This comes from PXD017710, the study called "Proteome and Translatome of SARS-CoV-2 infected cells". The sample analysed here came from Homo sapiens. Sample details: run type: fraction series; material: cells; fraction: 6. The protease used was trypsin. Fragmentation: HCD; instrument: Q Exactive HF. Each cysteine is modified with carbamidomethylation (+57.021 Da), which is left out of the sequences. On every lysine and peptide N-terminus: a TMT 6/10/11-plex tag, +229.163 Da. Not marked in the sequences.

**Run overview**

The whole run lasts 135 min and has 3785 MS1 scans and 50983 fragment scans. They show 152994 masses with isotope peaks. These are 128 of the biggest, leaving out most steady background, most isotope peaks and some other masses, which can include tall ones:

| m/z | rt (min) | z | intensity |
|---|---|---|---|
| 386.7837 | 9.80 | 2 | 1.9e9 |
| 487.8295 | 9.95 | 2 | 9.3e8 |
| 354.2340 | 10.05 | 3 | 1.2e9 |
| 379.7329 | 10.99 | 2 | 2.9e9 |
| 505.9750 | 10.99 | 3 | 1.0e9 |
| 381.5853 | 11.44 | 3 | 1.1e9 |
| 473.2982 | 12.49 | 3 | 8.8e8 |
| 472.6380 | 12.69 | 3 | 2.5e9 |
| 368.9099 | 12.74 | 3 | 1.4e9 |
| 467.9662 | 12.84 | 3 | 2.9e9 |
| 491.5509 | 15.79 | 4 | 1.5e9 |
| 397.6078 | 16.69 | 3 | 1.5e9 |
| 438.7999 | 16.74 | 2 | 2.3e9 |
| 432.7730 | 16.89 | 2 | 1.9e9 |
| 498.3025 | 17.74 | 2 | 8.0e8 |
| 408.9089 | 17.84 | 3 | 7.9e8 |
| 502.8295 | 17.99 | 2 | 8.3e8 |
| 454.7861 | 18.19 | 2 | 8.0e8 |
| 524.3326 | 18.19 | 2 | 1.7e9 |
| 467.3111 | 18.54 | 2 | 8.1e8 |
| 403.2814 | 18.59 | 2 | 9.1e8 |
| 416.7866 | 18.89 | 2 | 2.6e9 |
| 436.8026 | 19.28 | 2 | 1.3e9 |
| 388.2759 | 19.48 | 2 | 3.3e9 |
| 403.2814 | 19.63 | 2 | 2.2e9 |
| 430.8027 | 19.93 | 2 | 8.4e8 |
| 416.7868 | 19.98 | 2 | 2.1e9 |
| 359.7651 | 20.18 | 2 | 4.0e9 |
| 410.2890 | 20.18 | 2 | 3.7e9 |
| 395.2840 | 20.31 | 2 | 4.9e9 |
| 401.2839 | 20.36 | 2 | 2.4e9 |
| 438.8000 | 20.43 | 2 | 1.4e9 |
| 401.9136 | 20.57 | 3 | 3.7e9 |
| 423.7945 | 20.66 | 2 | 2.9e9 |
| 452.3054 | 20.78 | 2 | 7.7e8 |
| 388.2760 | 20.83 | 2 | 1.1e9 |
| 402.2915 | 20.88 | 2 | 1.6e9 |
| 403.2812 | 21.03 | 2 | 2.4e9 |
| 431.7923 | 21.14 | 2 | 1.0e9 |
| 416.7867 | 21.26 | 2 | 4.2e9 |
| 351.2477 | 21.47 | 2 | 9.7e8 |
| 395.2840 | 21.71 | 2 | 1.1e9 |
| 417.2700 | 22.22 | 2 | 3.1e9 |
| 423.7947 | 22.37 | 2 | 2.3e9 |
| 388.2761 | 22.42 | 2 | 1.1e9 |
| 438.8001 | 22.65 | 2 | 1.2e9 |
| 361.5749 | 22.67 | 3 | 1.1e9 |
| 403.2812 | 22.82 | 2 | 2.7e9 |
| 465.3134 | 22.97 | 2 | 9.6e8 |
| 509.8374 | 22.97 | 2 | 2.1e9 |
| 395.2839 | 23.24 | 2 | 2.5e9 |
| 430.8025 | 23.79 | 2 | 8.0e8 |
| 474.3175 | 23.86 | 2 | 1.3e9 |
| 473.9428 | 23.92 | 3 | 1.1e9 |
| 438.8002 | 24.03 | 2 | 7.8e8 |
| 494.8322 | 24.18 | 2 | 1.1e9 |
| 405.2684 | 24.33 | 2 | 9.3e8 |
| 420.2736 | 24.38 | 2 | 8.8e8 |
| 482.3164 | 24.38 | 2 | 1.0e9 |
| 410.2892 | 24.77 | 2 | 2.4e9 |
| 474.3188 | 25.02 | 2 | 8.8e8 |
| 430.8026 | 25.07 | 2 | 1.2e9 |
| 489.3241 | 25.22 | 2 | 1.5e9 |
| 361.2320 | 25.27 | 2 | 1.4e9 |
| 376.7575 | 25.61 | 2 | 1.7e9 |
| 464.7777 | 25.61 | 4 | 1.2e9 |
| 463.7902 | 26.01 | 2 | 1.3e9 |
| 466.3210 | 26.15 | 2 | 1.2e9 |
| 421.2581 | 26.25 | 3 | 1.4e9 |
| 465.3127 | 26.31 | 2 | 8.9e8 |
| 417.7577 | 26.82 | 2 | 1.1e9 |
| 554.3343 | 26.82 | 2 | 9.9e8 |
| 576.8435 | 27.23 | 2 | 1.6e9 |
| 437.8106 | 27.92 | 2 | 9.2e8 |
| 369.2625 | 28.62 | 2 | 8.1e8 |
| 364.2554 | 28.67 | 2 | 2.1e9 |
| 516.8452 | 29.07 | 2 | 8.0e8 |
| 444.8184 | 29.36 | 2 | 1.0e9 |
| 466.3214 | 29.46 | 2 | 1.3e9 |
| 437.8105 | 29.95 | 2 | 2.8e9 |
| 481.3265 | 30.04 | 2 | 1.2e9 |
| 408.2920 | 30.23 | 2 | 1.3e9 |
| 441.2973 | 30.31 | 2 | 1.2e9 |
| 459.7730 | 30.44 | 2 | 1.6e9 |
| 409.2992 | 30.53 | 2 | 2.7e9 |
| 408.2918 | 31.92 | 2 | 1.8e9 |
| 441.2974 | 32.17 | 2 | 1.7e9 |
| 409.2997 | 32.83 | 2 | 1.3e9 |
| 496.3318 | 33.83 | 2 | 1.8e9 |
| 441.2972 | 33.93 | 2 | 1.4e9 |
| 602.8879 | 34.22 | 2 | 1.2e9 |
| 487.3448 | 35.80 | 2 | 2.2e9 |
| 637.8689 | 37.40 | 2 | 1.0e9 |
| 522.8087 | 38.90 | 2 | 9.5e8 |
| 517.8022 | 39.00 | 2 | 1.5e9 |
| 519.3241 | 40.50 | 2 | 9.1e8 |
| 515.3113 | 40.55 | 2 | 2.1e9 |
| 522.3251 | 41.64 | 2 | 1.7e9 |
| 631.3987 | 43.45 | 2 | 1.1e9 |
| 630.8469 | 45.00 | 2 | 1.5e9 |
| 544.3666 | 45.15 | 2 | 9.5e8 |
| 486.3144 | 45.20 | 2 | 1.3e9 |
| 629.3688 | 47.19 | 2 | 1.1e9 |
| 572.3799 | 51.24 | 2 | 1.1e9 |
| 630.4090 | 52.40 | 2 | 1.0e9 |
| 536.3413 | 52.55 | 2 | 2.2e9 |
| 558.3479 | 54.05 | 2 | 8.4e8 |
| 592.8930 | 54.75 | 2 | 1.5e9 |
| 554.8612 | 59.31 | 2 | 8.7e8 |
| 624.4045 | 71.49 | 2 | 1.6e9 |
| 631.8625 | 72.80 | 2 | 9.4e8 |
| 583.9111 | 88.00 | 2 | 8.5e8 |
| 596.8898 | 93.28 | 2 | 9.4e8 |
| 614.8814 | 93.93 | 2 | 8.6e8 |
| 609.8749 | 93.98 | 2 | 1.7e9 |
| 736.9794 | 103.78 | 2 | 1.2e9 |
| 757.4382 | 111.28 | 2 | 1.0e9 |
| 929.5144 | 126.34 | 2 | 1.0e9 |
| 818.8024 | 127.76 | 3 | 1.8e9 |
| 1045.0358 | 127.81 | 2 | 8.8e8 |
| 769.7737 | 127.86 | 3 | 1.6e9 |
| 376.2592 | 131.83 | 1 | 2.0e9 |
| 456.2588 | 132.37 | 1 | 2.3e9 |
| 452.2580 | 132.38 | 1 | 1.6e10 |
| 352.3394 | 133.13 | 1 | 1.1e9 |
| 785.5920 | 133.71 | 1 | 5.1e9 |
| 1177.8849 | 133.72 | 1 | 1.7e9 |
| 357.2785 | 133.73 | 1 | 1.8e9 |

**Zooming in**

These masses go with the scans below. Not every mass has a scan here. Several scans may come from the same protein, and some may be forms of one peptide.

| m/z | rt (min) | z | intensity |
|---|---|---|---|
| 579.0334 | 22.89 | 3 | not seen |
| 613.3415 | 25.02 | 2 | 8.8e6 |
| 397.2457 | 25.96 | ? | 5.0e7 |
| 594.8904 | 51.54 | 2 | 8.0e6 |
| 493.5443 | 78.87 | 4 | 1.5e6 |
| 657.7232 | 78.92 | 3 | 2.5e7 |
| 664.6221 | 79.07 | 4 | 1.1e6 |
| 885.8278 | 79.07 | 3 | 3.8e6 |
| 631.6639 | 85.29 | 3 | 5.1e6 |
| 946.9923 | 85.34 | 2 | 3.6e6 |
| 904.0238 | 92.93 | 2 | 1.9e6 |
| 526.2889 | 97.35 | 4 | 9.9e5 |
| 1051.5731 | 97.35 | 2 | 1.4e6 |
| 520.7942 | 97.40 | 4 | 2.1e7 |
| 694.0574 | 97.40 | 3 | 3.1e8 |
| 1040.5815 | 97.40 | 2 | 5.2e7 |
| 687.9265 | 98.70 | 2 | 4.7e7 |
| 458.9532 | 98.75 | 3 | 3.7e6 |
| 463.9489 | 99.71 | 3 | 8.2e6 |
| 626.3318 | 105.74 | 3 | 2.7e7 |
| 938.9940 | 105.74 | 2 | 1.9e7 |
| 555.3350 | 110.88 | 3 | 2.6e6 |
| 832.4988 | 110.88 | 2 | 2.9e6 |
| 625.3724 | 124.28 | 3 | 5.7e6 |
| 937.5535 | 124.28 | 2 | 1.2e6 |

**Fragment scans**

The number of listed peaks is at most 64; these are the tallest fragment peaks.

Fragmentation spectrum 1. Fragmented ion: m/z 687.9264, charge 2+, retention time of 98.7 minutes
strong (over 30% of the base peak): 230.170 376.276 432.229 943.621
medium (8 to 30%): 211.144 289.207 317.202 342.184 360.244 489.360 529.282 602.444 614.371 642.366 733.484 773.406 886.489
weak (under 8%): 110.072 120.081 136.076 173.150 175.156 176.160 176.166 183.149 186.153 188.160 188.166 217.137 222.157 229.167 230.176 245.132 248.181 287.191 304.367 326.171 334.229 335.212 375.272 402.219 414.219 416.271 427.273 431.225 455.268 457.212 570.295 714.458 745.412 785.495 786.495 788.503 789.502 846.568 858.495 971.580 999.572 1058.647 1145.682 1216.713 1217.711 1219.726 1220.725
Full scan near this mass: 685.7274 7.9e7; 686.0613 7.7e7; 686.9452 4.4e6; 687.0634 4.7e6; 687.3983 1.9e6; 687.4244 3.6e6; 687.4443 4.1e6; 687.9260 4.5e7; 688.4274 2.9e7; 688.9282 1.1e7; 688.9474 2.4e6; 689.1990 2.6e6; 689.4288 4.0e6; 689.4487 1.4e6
Annotation:
376.276,y1+
489.360,y2+
602.444,y3+
733.484,y4+
846.568,y5+
943.621,y6+
1058.647,y7+
317.202,b1+
432.229,b2+
529.282,b3+
642.366,b4+
773.406,b5+
886.489,b6+
999.572,b7+
414.219,b2-H2O+
289.207,a1+
614.371,a4+
745.412,a5+
858.495,a6+
971.580,a7+
183.149,internal PI-CO
211.144,internal PI
217.137,internal IM-CO
245.132,internal IM
326.171,internal DPI
342.184,internal PIM
455.268,internal PIML
457.212,internal DPIM
230.170,tag ion
Likeliest peptide: SDPIMLLK
How sure: 99%

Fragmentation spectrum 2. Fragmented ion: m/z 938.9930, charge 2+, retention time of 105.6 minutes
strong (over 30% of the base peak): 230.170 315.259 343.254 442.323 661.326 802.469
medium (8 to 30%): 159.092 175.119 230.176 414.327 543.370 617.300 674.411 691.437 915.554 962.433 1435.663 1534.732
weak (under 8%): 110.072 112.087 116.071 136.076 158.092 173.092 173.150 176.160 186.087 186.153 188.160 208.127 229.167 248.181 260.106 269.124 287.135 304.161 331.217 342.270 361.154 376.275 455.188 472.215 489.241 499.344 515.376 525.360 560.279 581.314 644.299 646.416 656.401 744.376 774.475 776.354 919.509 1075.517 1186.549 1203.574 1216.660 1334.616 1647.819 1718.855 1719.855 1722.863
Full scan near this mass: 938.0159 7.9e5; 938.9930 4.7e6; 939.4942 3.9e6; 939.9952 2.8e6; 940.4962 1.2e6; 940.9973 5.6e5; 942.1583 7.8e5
Annotation:
175.119,y1+
304.161,y2+
489.241,y4+
560.279,y5+
661.326,y6+
776.354,y7+
962.433,y8+
1075.517,y9+
1203.574,y10+
1334.616,y11+
1435.663,y12+
1534.732,y13+
343.254,b1+
442.323,b2+
543.370,b3+
674.411,b4+
802.469,b5+
915.554,b6+
1216.660,b8+
158.092,y1-NH3+
287.135,y2-NH3+
472.215,y4-NH3+
644.299,y6-NH3+
1186.549,y10-NH3+
525.360,b3-H2O+
656.401,b4-H2O+
315.259,a1+
414.327,a2+
515.376,a3+
646.416,a4+
774.475,a5+
173.092,internal TA
186.087,internal GQ
260.106,internal MQ
361.154,internal TMQ
112.087,imm(R-NH3)
159.092,imm(W)
230.170,tag ion
Likeliest peptide: LVTMQIWDTAGQER
How sure: 99%

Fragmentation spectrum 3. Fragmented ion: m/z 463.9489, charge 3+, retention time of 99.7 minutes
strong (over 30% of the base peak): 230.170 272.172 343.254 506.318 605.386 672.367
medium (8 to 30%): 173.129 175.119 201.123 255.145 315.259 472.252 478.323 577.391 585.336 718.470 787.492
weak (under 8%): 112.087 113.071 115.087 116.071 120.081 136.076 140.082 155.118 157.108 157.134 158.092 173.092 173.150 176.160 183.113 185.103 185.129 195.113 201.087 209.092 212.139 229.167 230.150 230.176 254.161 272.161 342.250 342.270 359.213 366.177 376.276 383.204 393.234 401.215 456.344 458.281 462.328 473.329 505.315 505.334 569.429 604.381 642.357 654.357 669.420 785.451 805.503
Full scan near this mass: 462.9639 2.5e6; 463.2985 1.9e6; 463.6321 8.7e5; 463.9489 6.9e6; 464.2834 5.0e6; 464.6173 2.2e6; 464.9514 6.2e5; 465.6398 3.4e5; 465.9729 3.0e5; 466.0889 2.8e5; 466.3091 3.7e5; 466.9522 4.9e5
Annotation:
175.119,y1+
272.172,y2+
401.215,y3+
472.252,y4+
585.336,y5+
672.367,y6+
785.451,y7+
343.254,b1+
506.318,b2+
605.386,b3+
718.470,b4+
805.503,b5+
157.108,y1-H2O+
158.092,y1-NH3+
254.161,y2-H2O+
255.145,y2-NH3+
383.204,y3-H2O+
654.357,y6-H2O+
787.492,b5-H2O+
315.259,a1+
478.323,a2+
577.391,a3+
157.134,internal LA-CO
173.092,internal AE-CO
173.129,internal IS-CO
183.113,internal IS-H2O
185.129,internal LA
201.087,internal AE
201.123,internal IS
272.161,internal SLA
112.087,imm(R-NH3)
136.076,imm(Y)
230.170,tag ion
Likeliest peptide: IYVISLAEPR
How sure: 99%

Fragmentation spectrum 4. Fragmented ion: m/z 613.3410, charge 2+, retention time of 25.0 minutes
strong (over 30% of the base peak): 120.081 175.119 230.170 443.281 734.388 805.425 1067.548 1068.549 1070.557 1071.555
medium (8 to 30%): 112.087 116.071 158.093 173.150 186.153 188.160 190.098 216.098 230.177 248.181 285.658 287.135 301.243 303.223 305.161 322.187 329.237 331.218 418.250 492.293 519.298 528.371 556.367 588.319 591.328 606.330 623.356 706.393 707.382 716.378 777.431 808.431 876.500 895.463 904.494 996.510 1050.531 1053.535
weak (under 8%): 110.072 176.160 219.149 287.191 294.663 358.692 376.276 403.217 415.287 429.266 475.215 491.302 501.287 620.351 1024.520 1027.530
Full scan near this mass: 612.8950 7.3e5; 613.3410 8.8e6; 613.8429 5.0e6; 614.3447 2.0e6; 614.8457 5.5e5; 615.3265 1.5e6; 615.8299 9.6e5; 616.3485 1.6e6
Annotation:
175.119,y1+
322.187,y2+
492.293,y4+
620.351,y5+
707.382,y6+
808.431,y7+
895.463,y8+
331.218,b1+
418.250,b2+
519.298,b3+
606.330,b4+
734.388,b5+
805.425,b6+
904.494,b7+
158.093,y1-NH3+
305.161,y2-NH3+
501.287,b3-H2O+
588.319,b4-H2O+
716.378,b5-H2O+
303.223,a1+
491.302,a3+
706.393,a5+
777.431,a6+
876.500,a7+
216.098,internal SQ
287.135,internal SQA
112.087,imm(R-NH3)
120.081,imm(F)
230.170,tag ion
Likeliest peptide: TSTSQAVFR
How sure: 99%

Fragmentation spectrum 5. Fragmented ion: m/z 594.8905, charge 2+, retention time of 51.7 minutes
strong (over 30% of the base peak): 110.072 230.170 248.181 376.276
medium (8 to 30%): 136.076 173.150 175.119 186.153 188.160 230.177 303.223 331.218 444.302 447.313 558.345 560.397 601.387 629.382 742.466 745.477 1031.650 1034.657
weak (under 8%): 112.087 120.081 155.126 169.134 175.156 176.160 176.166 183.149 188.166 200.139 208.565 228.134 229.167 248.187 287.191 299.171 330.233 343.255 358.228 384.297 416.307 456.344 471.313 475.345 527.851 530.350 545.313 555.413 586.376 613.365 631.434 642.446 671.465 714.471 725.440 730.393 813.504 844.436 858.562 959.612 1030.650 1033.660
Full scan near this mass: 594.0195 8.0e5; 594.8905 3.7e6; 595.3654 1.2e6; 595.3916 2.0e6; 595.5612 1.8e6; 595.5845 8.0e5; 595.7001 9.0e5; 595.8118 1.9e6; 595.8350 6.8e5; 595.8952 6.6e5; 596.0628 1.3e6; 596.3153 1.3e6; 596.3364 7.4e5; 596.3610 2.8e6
Annotation:
376.276,y1+
447.313,y2+
560.397,y3+
631.434,y4+
745.477,y5+
858.562,y6+
331.218,b1+
444.302,b2+
558.345,b3+
629.382,b4+
742.466,b5+
813.504,b6+
725.440,b5-NH3+
303.223,a1+
416.307,a2+
530.350,a3+
601.387,a4+
714.471,a5+
586.376,parent-NH3++
299.171,internal LNA
230.170,tag ion
Likeliest peptide: TLNAIAK
How sure: 99%

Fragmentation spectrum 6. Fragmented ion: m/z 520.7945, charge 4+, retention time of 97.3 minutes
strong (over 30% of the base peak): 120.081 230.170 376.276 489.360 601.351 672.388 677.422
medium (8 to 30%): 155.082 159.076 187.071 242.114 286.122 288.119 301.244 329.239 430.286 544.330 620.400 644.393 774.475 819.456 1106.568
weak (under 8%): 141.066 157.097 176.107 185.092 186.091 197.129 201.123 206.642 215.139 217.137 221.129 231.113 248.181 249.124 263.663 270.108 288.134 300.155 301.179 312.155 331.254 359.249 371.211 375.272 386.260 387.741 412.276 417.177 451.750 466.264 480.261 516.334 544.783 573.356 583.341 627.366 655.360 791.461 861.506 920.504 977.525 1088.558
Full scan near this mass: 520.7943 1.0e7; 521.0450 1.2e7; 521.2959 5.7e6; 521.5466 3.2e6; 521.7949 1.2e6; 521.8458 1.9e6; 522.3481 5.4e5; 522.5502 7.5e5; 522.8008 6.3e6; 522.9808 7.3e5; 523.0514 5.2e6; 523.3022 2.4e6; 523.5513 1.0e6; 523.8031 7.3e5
Annotation:
376.276,y1+
489.360,y2+
620.400,y3+
677.422,y4+
774.475,y5+
387.741,y5++
861.506,y6+
329.239,b1+
430.286,b2+
544.330,b3+
601.351,b4+
672.388,b5+
819.456,b6+
920.504,b7+
977.525,b8+
1106.568,b9+
359.249,y1-NH3+
412.276,b2-H2O+
583.341,b4-H2O+
655.360,b5-NH3+
1088.558,b9-H2O+
301.244,a1+
516.334,a3+
573.356,a4+
644.393,a5+
791.461,a6+
141.066,internal TG-H2O
155.082,internal PG
157.097,internal SP-CO
159.076,internal TG
185.092,internal SP
187.071,internal GE
201.123,internal IS
221.129,internal FT-CO
231.113,internal FT-H2O
242.114,internal SPG
249.124,internal FT
270.108,internal TGE-H2O
286.122,internal PGM
288.119,internal TGE
300.155,internal GEI
120.081,imm(F)
230.170,tag ion
Likeliest peptide: VTNGAFTGEISPGMIK
How sure: 99%

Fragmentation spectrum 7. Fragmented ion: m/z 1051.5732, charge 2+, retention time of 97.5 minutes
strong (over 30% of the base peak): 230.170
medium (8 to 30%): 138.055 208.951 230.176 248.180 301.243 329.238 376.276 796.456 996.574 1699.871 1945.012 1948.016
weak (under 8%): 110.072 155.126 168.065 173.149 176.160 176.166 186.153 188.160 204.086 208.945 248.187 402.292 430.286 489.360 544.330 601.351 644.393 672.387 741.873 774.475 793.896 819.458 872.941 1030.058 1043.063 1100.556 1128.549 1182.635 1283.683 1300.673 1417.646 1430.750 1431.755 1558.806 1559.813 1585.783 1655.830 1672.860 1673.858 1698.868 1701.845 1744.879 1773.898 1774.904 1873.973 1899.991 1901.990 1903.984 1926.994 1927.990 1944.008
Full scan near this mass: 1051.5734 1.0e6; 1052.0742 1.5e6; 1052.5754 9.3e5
Relative to scan 6, this peptide measures about 21.98 Da heavier. Recurring here: scan 6's b2+, b3+, b4+, b5+, b6+, y1+, y2+ and y5+. Moved by the same mass: scan 6's b9+ to 1128.549.
Annotation:
376.276,y1+
489.360,y2+
774.475,y5+
1182.635,y9+
1283.683,y10+
1430.750,y11+
1558.806,y13+
1672.860,y14+
1773.898,y15+
329.238,b1+
430.286,b2+
544.330,b3+
601.351,b4+
672.387,b5+
819.458,b6+
1128.549,b9+
1655.830,y14-NH3+
301.243,a1+
402.292,a2+
644.393,a5+
1100.556,a9+
1043.063,parent-NH3++
230.170,tag ion
1431.755,y11+ isotope
1559.813,y13+ isotope
1673.858,y14+ isotope
1774.904,y15+ isotope
Likeliest peptide: VTNGAFTGEISPGMIK with a sodium ion in place of a proton (+21.982 Da); the site is not settled
How sure: 90%

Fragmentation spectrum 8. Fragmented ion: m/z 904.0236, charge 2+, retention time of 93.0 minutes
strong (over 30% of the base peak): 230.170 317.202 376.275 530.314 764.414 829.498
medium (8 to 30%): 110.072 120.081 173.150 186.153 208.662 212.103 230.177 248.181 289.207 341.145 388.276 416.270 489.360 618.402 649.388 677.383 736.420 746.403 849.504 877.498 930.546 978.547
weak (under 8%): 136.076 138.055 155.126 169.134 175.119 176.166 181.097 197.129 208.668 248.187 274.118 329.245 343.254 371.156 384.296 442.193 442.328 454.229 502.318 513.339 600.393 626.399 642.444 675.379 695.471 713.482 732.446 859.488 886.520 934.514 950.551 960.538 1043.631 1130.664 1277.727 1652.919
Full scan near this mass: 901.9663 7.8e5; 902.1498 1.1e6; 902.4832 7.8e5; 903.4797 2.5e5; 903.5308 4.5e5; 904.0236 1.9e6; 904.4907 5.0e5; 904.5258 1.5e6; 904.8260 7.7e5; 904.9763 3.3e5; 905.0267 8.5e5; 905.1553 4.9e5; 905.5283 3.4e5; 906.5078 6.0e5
Annotation:
376.275,y1+
489.360,y2+
618.402,y3+
732.446,y4+
829.498,y5+
930.546,y6+
1043.631,y7+
1130.664,y8+
1277.727,y9+
317.202,b1+
416.270,b2+
530.314,b3+
677.383,b4+
764.414,b5+
877.498,b6+
978.547,b7+
600.393,y3-H2O+
746.403,b5-H2O+
859.488,b6-H2O+
960.538,b7-H2O+
289.207,a1+
388.276,a2+
502.318,a3+
649.388,a4+
736.420,a5+
849.504,a6+
950.551,a7+
212.103,internal PN
341.145,internal PNE
442.193,internal TPNE
454.229,internal PNEI
120.081,imm(F)
230.170,tag ion
Likeliest peptide: SVNFSLTPNEIK
How sure: 99%

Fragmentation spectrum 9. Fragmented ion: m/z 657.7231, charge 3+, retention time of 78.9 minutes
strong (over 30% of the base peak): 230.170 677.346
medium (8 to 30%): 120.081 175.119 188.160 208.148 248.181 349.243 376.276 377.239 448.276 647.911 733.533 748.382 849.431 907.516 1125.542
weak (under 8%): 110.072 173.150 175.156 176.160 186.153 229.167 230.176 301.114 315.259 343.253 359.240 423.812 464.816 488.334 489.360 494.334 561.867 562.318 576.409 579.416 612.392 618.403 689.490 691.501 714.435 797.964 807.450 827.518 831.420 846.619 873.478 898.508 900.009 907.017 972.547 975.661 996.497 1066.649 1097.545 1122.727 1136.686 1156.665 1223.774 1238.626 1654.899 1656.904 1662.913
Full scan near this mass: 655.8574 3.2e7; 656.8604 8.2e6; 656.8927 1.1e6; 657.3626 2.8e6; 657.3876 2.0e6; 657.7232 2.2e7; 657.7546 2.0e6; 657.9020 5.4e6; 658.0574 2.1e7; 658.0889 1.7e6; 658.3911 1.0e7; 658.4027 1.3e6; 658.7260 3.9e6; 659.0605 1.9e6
Annotation:
376.276,y1+
733.533,y2+
846.619,y3+
423.812,y3++
975.661,y4+
488.334,y4++
1122.727,y5+
561.867,y5++
1223.774,y6+
612.392,y6++
647.911,y7++
797.964,y10++
377.239,b1+
448.276,b2+
562.318,b3+
677.346,b4+
748.382,b5+
849.431,b6+
996.497,b7+
1125.542,b8+
1238.626,b9+
831.420,b6-H2O+
349.243,a1+
1097.545,a8+
301.114,internal AND
120.081,imm(F)
230.170,tag ion
Likeliest peptide: FANDATFEIKK
How sure: 99%

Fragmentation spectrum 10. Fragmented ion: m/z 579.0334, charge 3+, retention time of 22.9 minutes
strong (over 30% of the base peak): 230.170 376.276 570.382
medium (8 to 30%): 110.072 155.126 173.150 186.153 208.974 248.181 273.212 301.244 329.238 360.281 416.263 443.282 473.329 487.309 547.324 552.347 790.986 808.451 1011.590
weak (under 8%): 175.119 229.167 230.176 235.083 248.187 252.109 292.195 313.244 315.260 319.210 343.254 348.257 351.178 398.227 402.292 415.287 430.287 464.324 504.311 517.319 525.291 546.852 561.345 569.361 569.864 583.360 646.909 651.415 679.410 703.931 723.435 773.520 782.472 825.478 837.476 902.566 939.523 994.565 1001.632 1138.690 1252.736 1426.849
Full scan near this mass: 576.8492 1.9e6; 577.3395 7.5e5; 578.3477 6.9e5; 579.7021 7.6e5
Annotation:
376.276,y1+
473.329,y2+
570.382,y3+
464.324,y4++
646.909,y7++
703.931,y8++
329.238,b1+
443.282,b2+
679.410,b4+
808.451,b5+
583.360,b6++
569.864,y6-NH3++
301.244,a1+
415.287,a2+
552.347,a3+
651.415,a4+
351.178,internal NHV
723.435,internal HVEK
110.072,imm(H)
230.170,tag ion
Likeliest peptide: VNHVEKPPK
How sure: 99%

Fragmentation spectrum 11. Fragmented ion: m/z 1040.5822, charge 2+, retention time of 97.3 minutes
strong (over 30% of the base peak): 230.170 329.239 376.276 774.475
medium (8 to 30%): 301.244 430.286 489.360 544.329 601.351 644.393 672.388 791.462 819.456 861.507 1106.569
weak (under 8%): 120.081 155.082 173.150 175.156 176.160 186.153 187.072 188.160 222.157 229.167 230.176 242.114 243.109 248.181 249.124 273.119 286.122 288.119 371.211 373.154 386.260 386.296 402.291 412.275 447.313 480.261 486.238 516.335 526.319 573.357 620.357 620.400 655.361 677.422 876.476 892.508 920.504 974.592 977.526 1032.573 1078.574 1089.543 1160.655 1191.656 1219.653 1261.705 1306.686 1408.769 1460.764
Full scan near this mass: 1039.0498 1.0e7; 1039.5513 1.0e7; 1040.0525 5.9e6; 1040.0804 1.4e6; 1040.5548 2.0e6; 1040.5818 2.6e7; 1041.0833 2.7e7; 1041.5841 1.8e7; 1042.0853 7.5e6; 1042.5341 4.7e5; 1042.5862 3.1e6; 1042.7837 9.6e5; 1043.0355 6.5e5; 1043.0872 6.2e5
Same neutral mass as scan 6, in a different charge state and at about the same time. Recurring here: that scan's b8+, b9+, y1+, y2+, y3+, y4+, y5+ and y6+.
Annotation:
376.276,y1+
489.360,y2+
620.400,y3+
677.422,y4+
774.475,y5+
861.507,y6+
974.592,y7+
1160.655,y9+
1261.705,y10+
1408.769,y11+
329.239,b1+
430.286,b2+
544.329,b3+
601.351,b4+
672.388,b5+
819.456,b6+
920.504,b7+
977.526,b8+
1106.569,b9+
1219.653,b10+
1306.686,b11+
1460.764,b13+
412.275,b2-H2O+
526.319,b3-H2O+
655.361,b5-NH3+
1089.543,b9-NH3+
301.244,a1+
402.291,a2+
516.335,a3+
573.357,a4+
644.393,a5+
791.462,a6+
892.508,a7+
1078.574,a9+
1191.656,a10+
155.082,internal PG
187.072,internal GE
242.114,internal SPG
243.109,internal NGA
249.124,internal FT
273.119,internal TNG
286.122,internal PGM
288.119,internal TGE
373.154,internal SPGM
120.081,imm(F)
230.170,tag ion
Likeliest peptide: VTNGAFTGEISPGMIK
How sure: 99%

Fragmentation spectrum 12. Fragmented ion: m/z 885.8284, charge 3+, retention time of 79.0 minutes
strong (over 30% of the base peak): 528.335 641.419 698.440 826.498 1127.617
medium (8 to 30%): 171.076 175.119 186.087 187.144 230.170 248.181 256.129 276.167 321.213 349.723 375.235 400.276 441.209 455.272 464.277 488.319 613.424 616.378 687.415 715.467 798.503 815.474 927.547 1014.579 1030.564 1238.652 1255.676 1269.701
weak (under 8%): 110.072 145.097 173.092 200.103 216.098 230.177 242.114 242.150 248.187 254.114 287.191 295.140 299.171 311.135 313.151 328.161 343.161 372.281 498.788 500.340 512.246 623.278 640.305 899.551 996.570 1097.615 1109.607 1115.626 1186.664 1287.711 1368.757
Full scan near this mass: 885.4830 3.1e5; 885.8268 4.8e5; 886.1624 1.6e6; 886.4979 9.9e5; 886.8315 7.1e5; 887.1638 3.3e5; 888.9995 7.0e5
Annotation:
175.119,y1+
276.167,y2+
375.235,y3+
488.319,y4+
616.378,y5+
687.415,y6+
815.474,y7+
1030.564,y9+
1127.617,y10+
1255.676,y11+
1368.757,y12+
287.191,b1+
400.276,b2+
528.335,b3+
641.419,b4+
698.440,b5+
826.498,b6+
927.547,b7+
1014.579,b8+
1115.626,b9+
1186.664,b10+
1287.711,b11+
1109.607,y10-H2O+
1238.652,y11-NH3+
996.570,b8-H2O+
1097.615,b9-H2O+
1269.701,b11-H2O+
372.281,a2+
500.340,a3+
613.424,a4+
798.503,a6+
899.551,a7+
145.097,internal TA-CO
173.092,internal TA
186.087,internal GQ
200.103,internal QA
216.098,internal SQ
242.150,internal LQ
295.140,internal QPS-H2O
299.171,internal QLG
313.151,internal QPS
328.161,internal QQA
441.209,internal QPSQ
512.246,internal PSQQA
640.305,internal PSQQAQ
230.170,tag ion
Likeliest peptide: GLQLGQTSTATIQPSQQAQIVTR
How sure: 99%

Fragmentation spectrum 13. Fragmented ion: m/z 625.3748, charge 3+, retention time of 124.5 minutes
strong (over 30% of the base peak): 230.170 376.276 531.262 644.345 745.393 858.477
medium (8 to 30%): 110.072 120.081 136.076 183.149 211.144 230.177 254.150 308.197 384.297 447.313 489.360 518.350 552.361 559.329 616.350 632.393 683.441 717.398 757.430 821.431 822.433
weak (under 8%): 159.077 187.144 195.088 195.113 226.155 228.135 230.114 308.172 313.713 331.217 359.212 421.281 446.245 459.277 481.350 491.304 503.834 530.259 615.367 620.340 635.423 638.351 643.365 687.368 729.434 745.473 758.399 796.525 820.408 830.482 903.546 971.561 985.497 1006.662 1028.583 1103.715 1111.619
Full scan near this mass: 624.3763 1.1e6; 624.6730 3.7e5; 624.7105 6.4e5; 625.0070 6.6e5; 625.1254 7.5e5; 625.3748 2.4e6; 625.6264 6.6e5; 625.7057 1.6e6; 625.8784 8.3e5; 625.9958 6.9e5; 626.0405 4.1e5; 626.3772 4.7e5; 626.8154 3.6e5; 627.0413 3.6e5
Annotation:
376.276,y1+
447.313,y2+
518.350,y3+
632.393,y4+
745.473,y5+
903.546,y7+
359.212,b1+
446.245,b2+
559.329,b3+
616.350,b4+
745.393,b5+
858.477,b6+
971.561,b7+
1028.583,b8+
615.367,y4-NH3+
1111.619,b9-H2O+
331.217,a1+
717.398,a5+
830.482,a6+
230.170,tag ion
Likeliest peptide: Q[+0.9840]SLGELIGTLNAAK
How sure: 99%

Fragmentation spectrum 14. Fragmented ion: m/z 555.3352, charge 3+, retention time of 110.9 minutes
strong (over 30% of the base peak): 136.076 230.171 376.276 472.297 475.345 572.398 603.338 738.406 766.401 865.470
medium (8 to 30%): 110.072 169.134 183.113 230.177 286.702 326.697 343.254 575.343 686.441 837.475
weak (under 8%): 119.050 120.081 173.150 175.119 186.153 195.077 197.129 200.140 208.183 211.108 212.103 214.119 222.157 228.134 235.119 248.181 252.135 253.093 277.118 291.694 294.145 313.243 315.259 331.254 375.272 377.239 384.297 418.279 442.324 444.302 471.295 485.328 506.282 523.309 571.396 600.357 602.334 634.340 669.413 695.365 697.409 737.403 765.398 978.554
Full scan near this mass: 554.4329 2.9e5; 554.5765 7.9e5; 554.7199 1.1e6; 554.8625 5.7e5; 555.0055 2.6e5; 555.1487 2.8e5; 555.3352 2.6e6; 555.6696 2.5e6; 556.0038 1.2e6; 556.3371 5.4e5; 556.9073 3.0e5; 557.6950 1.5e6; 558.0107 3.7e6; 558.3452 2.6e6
Annotation:
376.276,y1+
475.345,y2+
572.398,y3+
286.702,y3++
686.441,y4+
343.254,b1+
472.297,b2+
603.338,b3+
766.401,b4+
865.470,b5+
978.554,b6+
669.413,y4-NH3+
315.259,a1+
444.302,a2+
575.343,a3+
738.406,a4+
837.475,a5+
169.134,internal PV-CO
197.129,internal PV
200.140,internal LN-CO
212.103,internal NP
228.134,internal LN
136.076,imm(Y)
230.171,tag ion
Likeliest peptide: LEMYVLNPVK
How sure: 99%

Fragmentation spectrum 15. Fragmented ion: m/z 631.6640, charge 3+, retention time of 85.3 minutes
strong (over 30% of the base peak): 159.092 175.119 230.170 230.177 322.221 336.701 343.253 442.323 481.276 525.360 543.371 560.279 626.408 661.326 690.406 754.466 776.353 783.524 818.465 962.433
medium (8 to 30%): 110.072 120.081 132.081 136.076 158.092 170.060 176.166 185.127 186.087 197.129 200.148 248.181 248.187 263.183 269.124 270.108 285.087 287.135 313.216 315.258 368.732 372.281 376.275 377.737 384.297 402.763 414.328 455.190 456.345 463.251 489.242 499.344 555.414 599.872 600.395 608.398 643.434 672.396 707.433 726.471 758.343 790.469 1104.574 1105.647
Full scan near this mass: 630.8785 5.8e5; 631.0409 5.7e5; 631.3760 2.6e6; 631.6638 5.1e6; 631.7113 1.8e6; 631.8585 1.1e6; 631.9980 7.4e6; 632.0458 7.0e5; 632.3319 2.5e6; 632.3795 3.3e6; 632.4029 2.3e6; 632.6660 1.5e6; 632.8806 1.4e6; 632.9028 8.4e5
Relative to scan 2, the neutral mass is about 16.00 Da heavier. The peaks in common include that scan's b2+, b3+, y1+, y4+, y5+, y6+, y7+ and y8+. Moved by the same mass: scan 2's b4+ to 690.406, b5+ to 818.465.
Annotation:
175.119,y1+
489.242,y4+
560.279,y5+
661.326,y6+
776.353,y7+
962.433,y8+
343.253,b1+
442.323,b2+
543.371,b3+
690.406,b4+
818.465,b5+
158.092,y1-NH3+
287.135,y2-NH3+
758.343,y7-H2O+
525.360,b3-H2O+
626.408,b4-CH4SO+
672.396,b4-H2O+
754.466,b5-CH4SO+
315.258,a1+
414.328,a2+
790.469,a5+
186.087,internal GQ
159.092,imm(W)
230.170,tag ion
Likeliest peptide: LVTM[+15.9949]QIWDTAGQER
How sure: 99%

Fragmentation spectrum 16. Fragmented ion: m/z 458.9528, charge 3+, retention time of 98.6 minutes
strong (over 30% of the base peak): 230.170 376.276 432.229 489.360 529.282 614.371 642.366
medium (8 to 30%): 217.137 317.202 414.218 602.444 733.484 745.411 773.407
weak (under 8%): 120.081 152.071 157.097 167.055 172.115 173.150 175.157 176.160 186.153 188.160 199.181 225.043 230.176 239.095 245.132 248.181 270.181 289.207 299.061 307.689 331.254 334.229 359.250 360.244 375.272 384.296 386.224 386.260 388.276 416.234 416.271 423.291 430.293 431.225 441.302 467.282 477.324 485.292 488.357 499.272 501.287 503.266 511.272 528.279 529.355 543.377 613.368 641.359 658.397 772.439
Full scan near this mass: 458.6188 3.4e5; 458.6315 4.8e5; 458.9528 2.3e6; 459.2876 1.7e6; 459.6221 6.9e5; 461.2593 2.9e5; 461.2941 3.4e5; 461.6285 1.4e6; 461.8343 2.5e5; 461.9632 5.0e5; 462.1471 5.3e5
The same neutral mass as scan 1, at another charge and at about the same time. Shared peaks include scan 1's b2+, b3+, b4+, b5+, y1+, y2+, y3+ and y4+.
Annotation:
376.276,y1+
489.360,y2+
602.444,y3+
733.484,y4+
317.202,b1+
432.229,b2+
529.282,b3+
642.366,b4+
773.407,b5+
359.250,y1-NH3+
414.218,b2-H2O+
511.272,b3-H2O+
289.207,a1+
501.287,a3+
614.371,a4+
745.411,a5+
217.137,internal IM-CO
245.132,internal IM
230.170,tag ion
Likeliest peptide: SDPIMLLK
How sure: 99%

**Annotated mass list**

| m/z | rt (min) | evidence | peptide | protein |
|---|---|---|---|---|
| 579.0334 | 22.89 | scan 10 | VNHVEKPPK | MAP1B |
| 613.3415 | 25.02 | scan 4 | TSTSQAVFR | DARS1 |
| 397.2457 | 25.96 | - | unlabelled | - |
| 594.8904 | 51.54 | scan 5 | TLNAIAK | CUTC |
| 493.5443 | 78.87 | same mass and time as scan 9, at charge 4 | FANDATFEIKK | PDHA1 |
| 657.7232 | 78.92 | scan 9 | FANDATFEIKK | PDHA1 |
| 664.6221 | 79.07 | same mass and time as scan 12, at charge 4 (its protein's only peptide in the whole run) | GLQLGQTSTATIQPSQQAQIVTR | TOX4 (rests on one peptide) |
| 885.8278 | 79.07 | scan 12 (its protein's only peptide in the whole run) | GLQLGQTSTATIQPSQQAQIVTR | TOX4 (rests on one peptide) |
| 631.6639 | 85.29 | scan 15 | LVTM[+15.9949]QIWDTAGQER | RAB7A |
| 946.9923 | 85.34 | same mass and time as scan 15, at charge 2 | LVTM[+15.9949]QIWDTAGQER | RAB7A |
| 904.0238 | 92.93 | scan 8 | SVNFSLTPNEIK | MAP1B |
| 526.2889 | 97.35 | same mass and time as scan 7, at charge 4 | VTNGAFTGEISPGMIK plus a sodium ion in place of a proton (+21.982 Da), site not determined | TPI1 |
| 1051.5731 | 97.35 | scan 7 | VTNGAFTGEISPGMIK and a sodium ion in place of a proton (+21.982 Da), position not fixed by the fragments | TPI1 |
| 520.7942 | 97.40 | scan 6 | VTNGAFTGEISPGMIK | TPI1 |
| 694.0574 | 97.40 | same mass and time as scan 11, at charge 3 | VTNGAFTGEISPGMIK | TPI1 |
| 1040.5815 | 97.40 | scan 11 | VTNGAFTGEISPGMIK | TPI1 |
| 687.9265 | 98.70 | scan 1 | SDPIMLLK | PDHA1 |
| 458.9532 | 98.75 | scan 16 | SDPIMLLK | PDHA1 |
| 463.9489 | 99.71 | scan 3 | IYVISLAEPR | DARS1 |
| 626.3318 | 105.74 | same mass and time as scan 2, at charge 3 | LVTMQIWDTAGQER | RAB7A |
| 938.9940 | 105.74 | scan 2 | LVTMQIWDTAGQER | RAB7A |
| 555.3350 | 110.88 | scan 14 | LEMYVLNPVK | MAP1B |
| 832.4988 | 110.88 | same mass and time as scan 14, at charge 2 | LEMYVLNPVK | MAP1B |
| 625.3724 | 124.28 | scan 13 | Q[+0.9840]SLGELIGTLNAAK | TPI1 |
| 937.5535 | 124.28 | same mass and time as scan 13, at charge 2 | Q[+0.9840]SLGELIGTLNAAK | TPI1 |

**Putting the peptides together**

- Scans 1, 9 and 16: 2 peptides of Pyruvate dehydrogenase E1 component subunit alpha, somatic form, mitochondrial (PDHA1, P08559). These scans cover residues 30-40 and 314-321 of its 390 residues.
- Scans 3 and 4: 2 peptides of Aspartate--tRNA ligase, cytoplasmic (DARS1, P14868). These scans cover residues 142-151 and 189-197 of its 501 residues.
- Scans 6, 7, 11 and 13: 2 peptides of Triosephosphate isomerase (TPI1, P60174). These scans cover residues 20-33 and 70-85 of its 249 residues.
- Scans 8, 10 and 14: 3 peptides of Microtubule-associated protein 1B (MAP1B, P46821). These scans cover residues 420-429, 571-579 and 1276-1287 of its 2468 residues.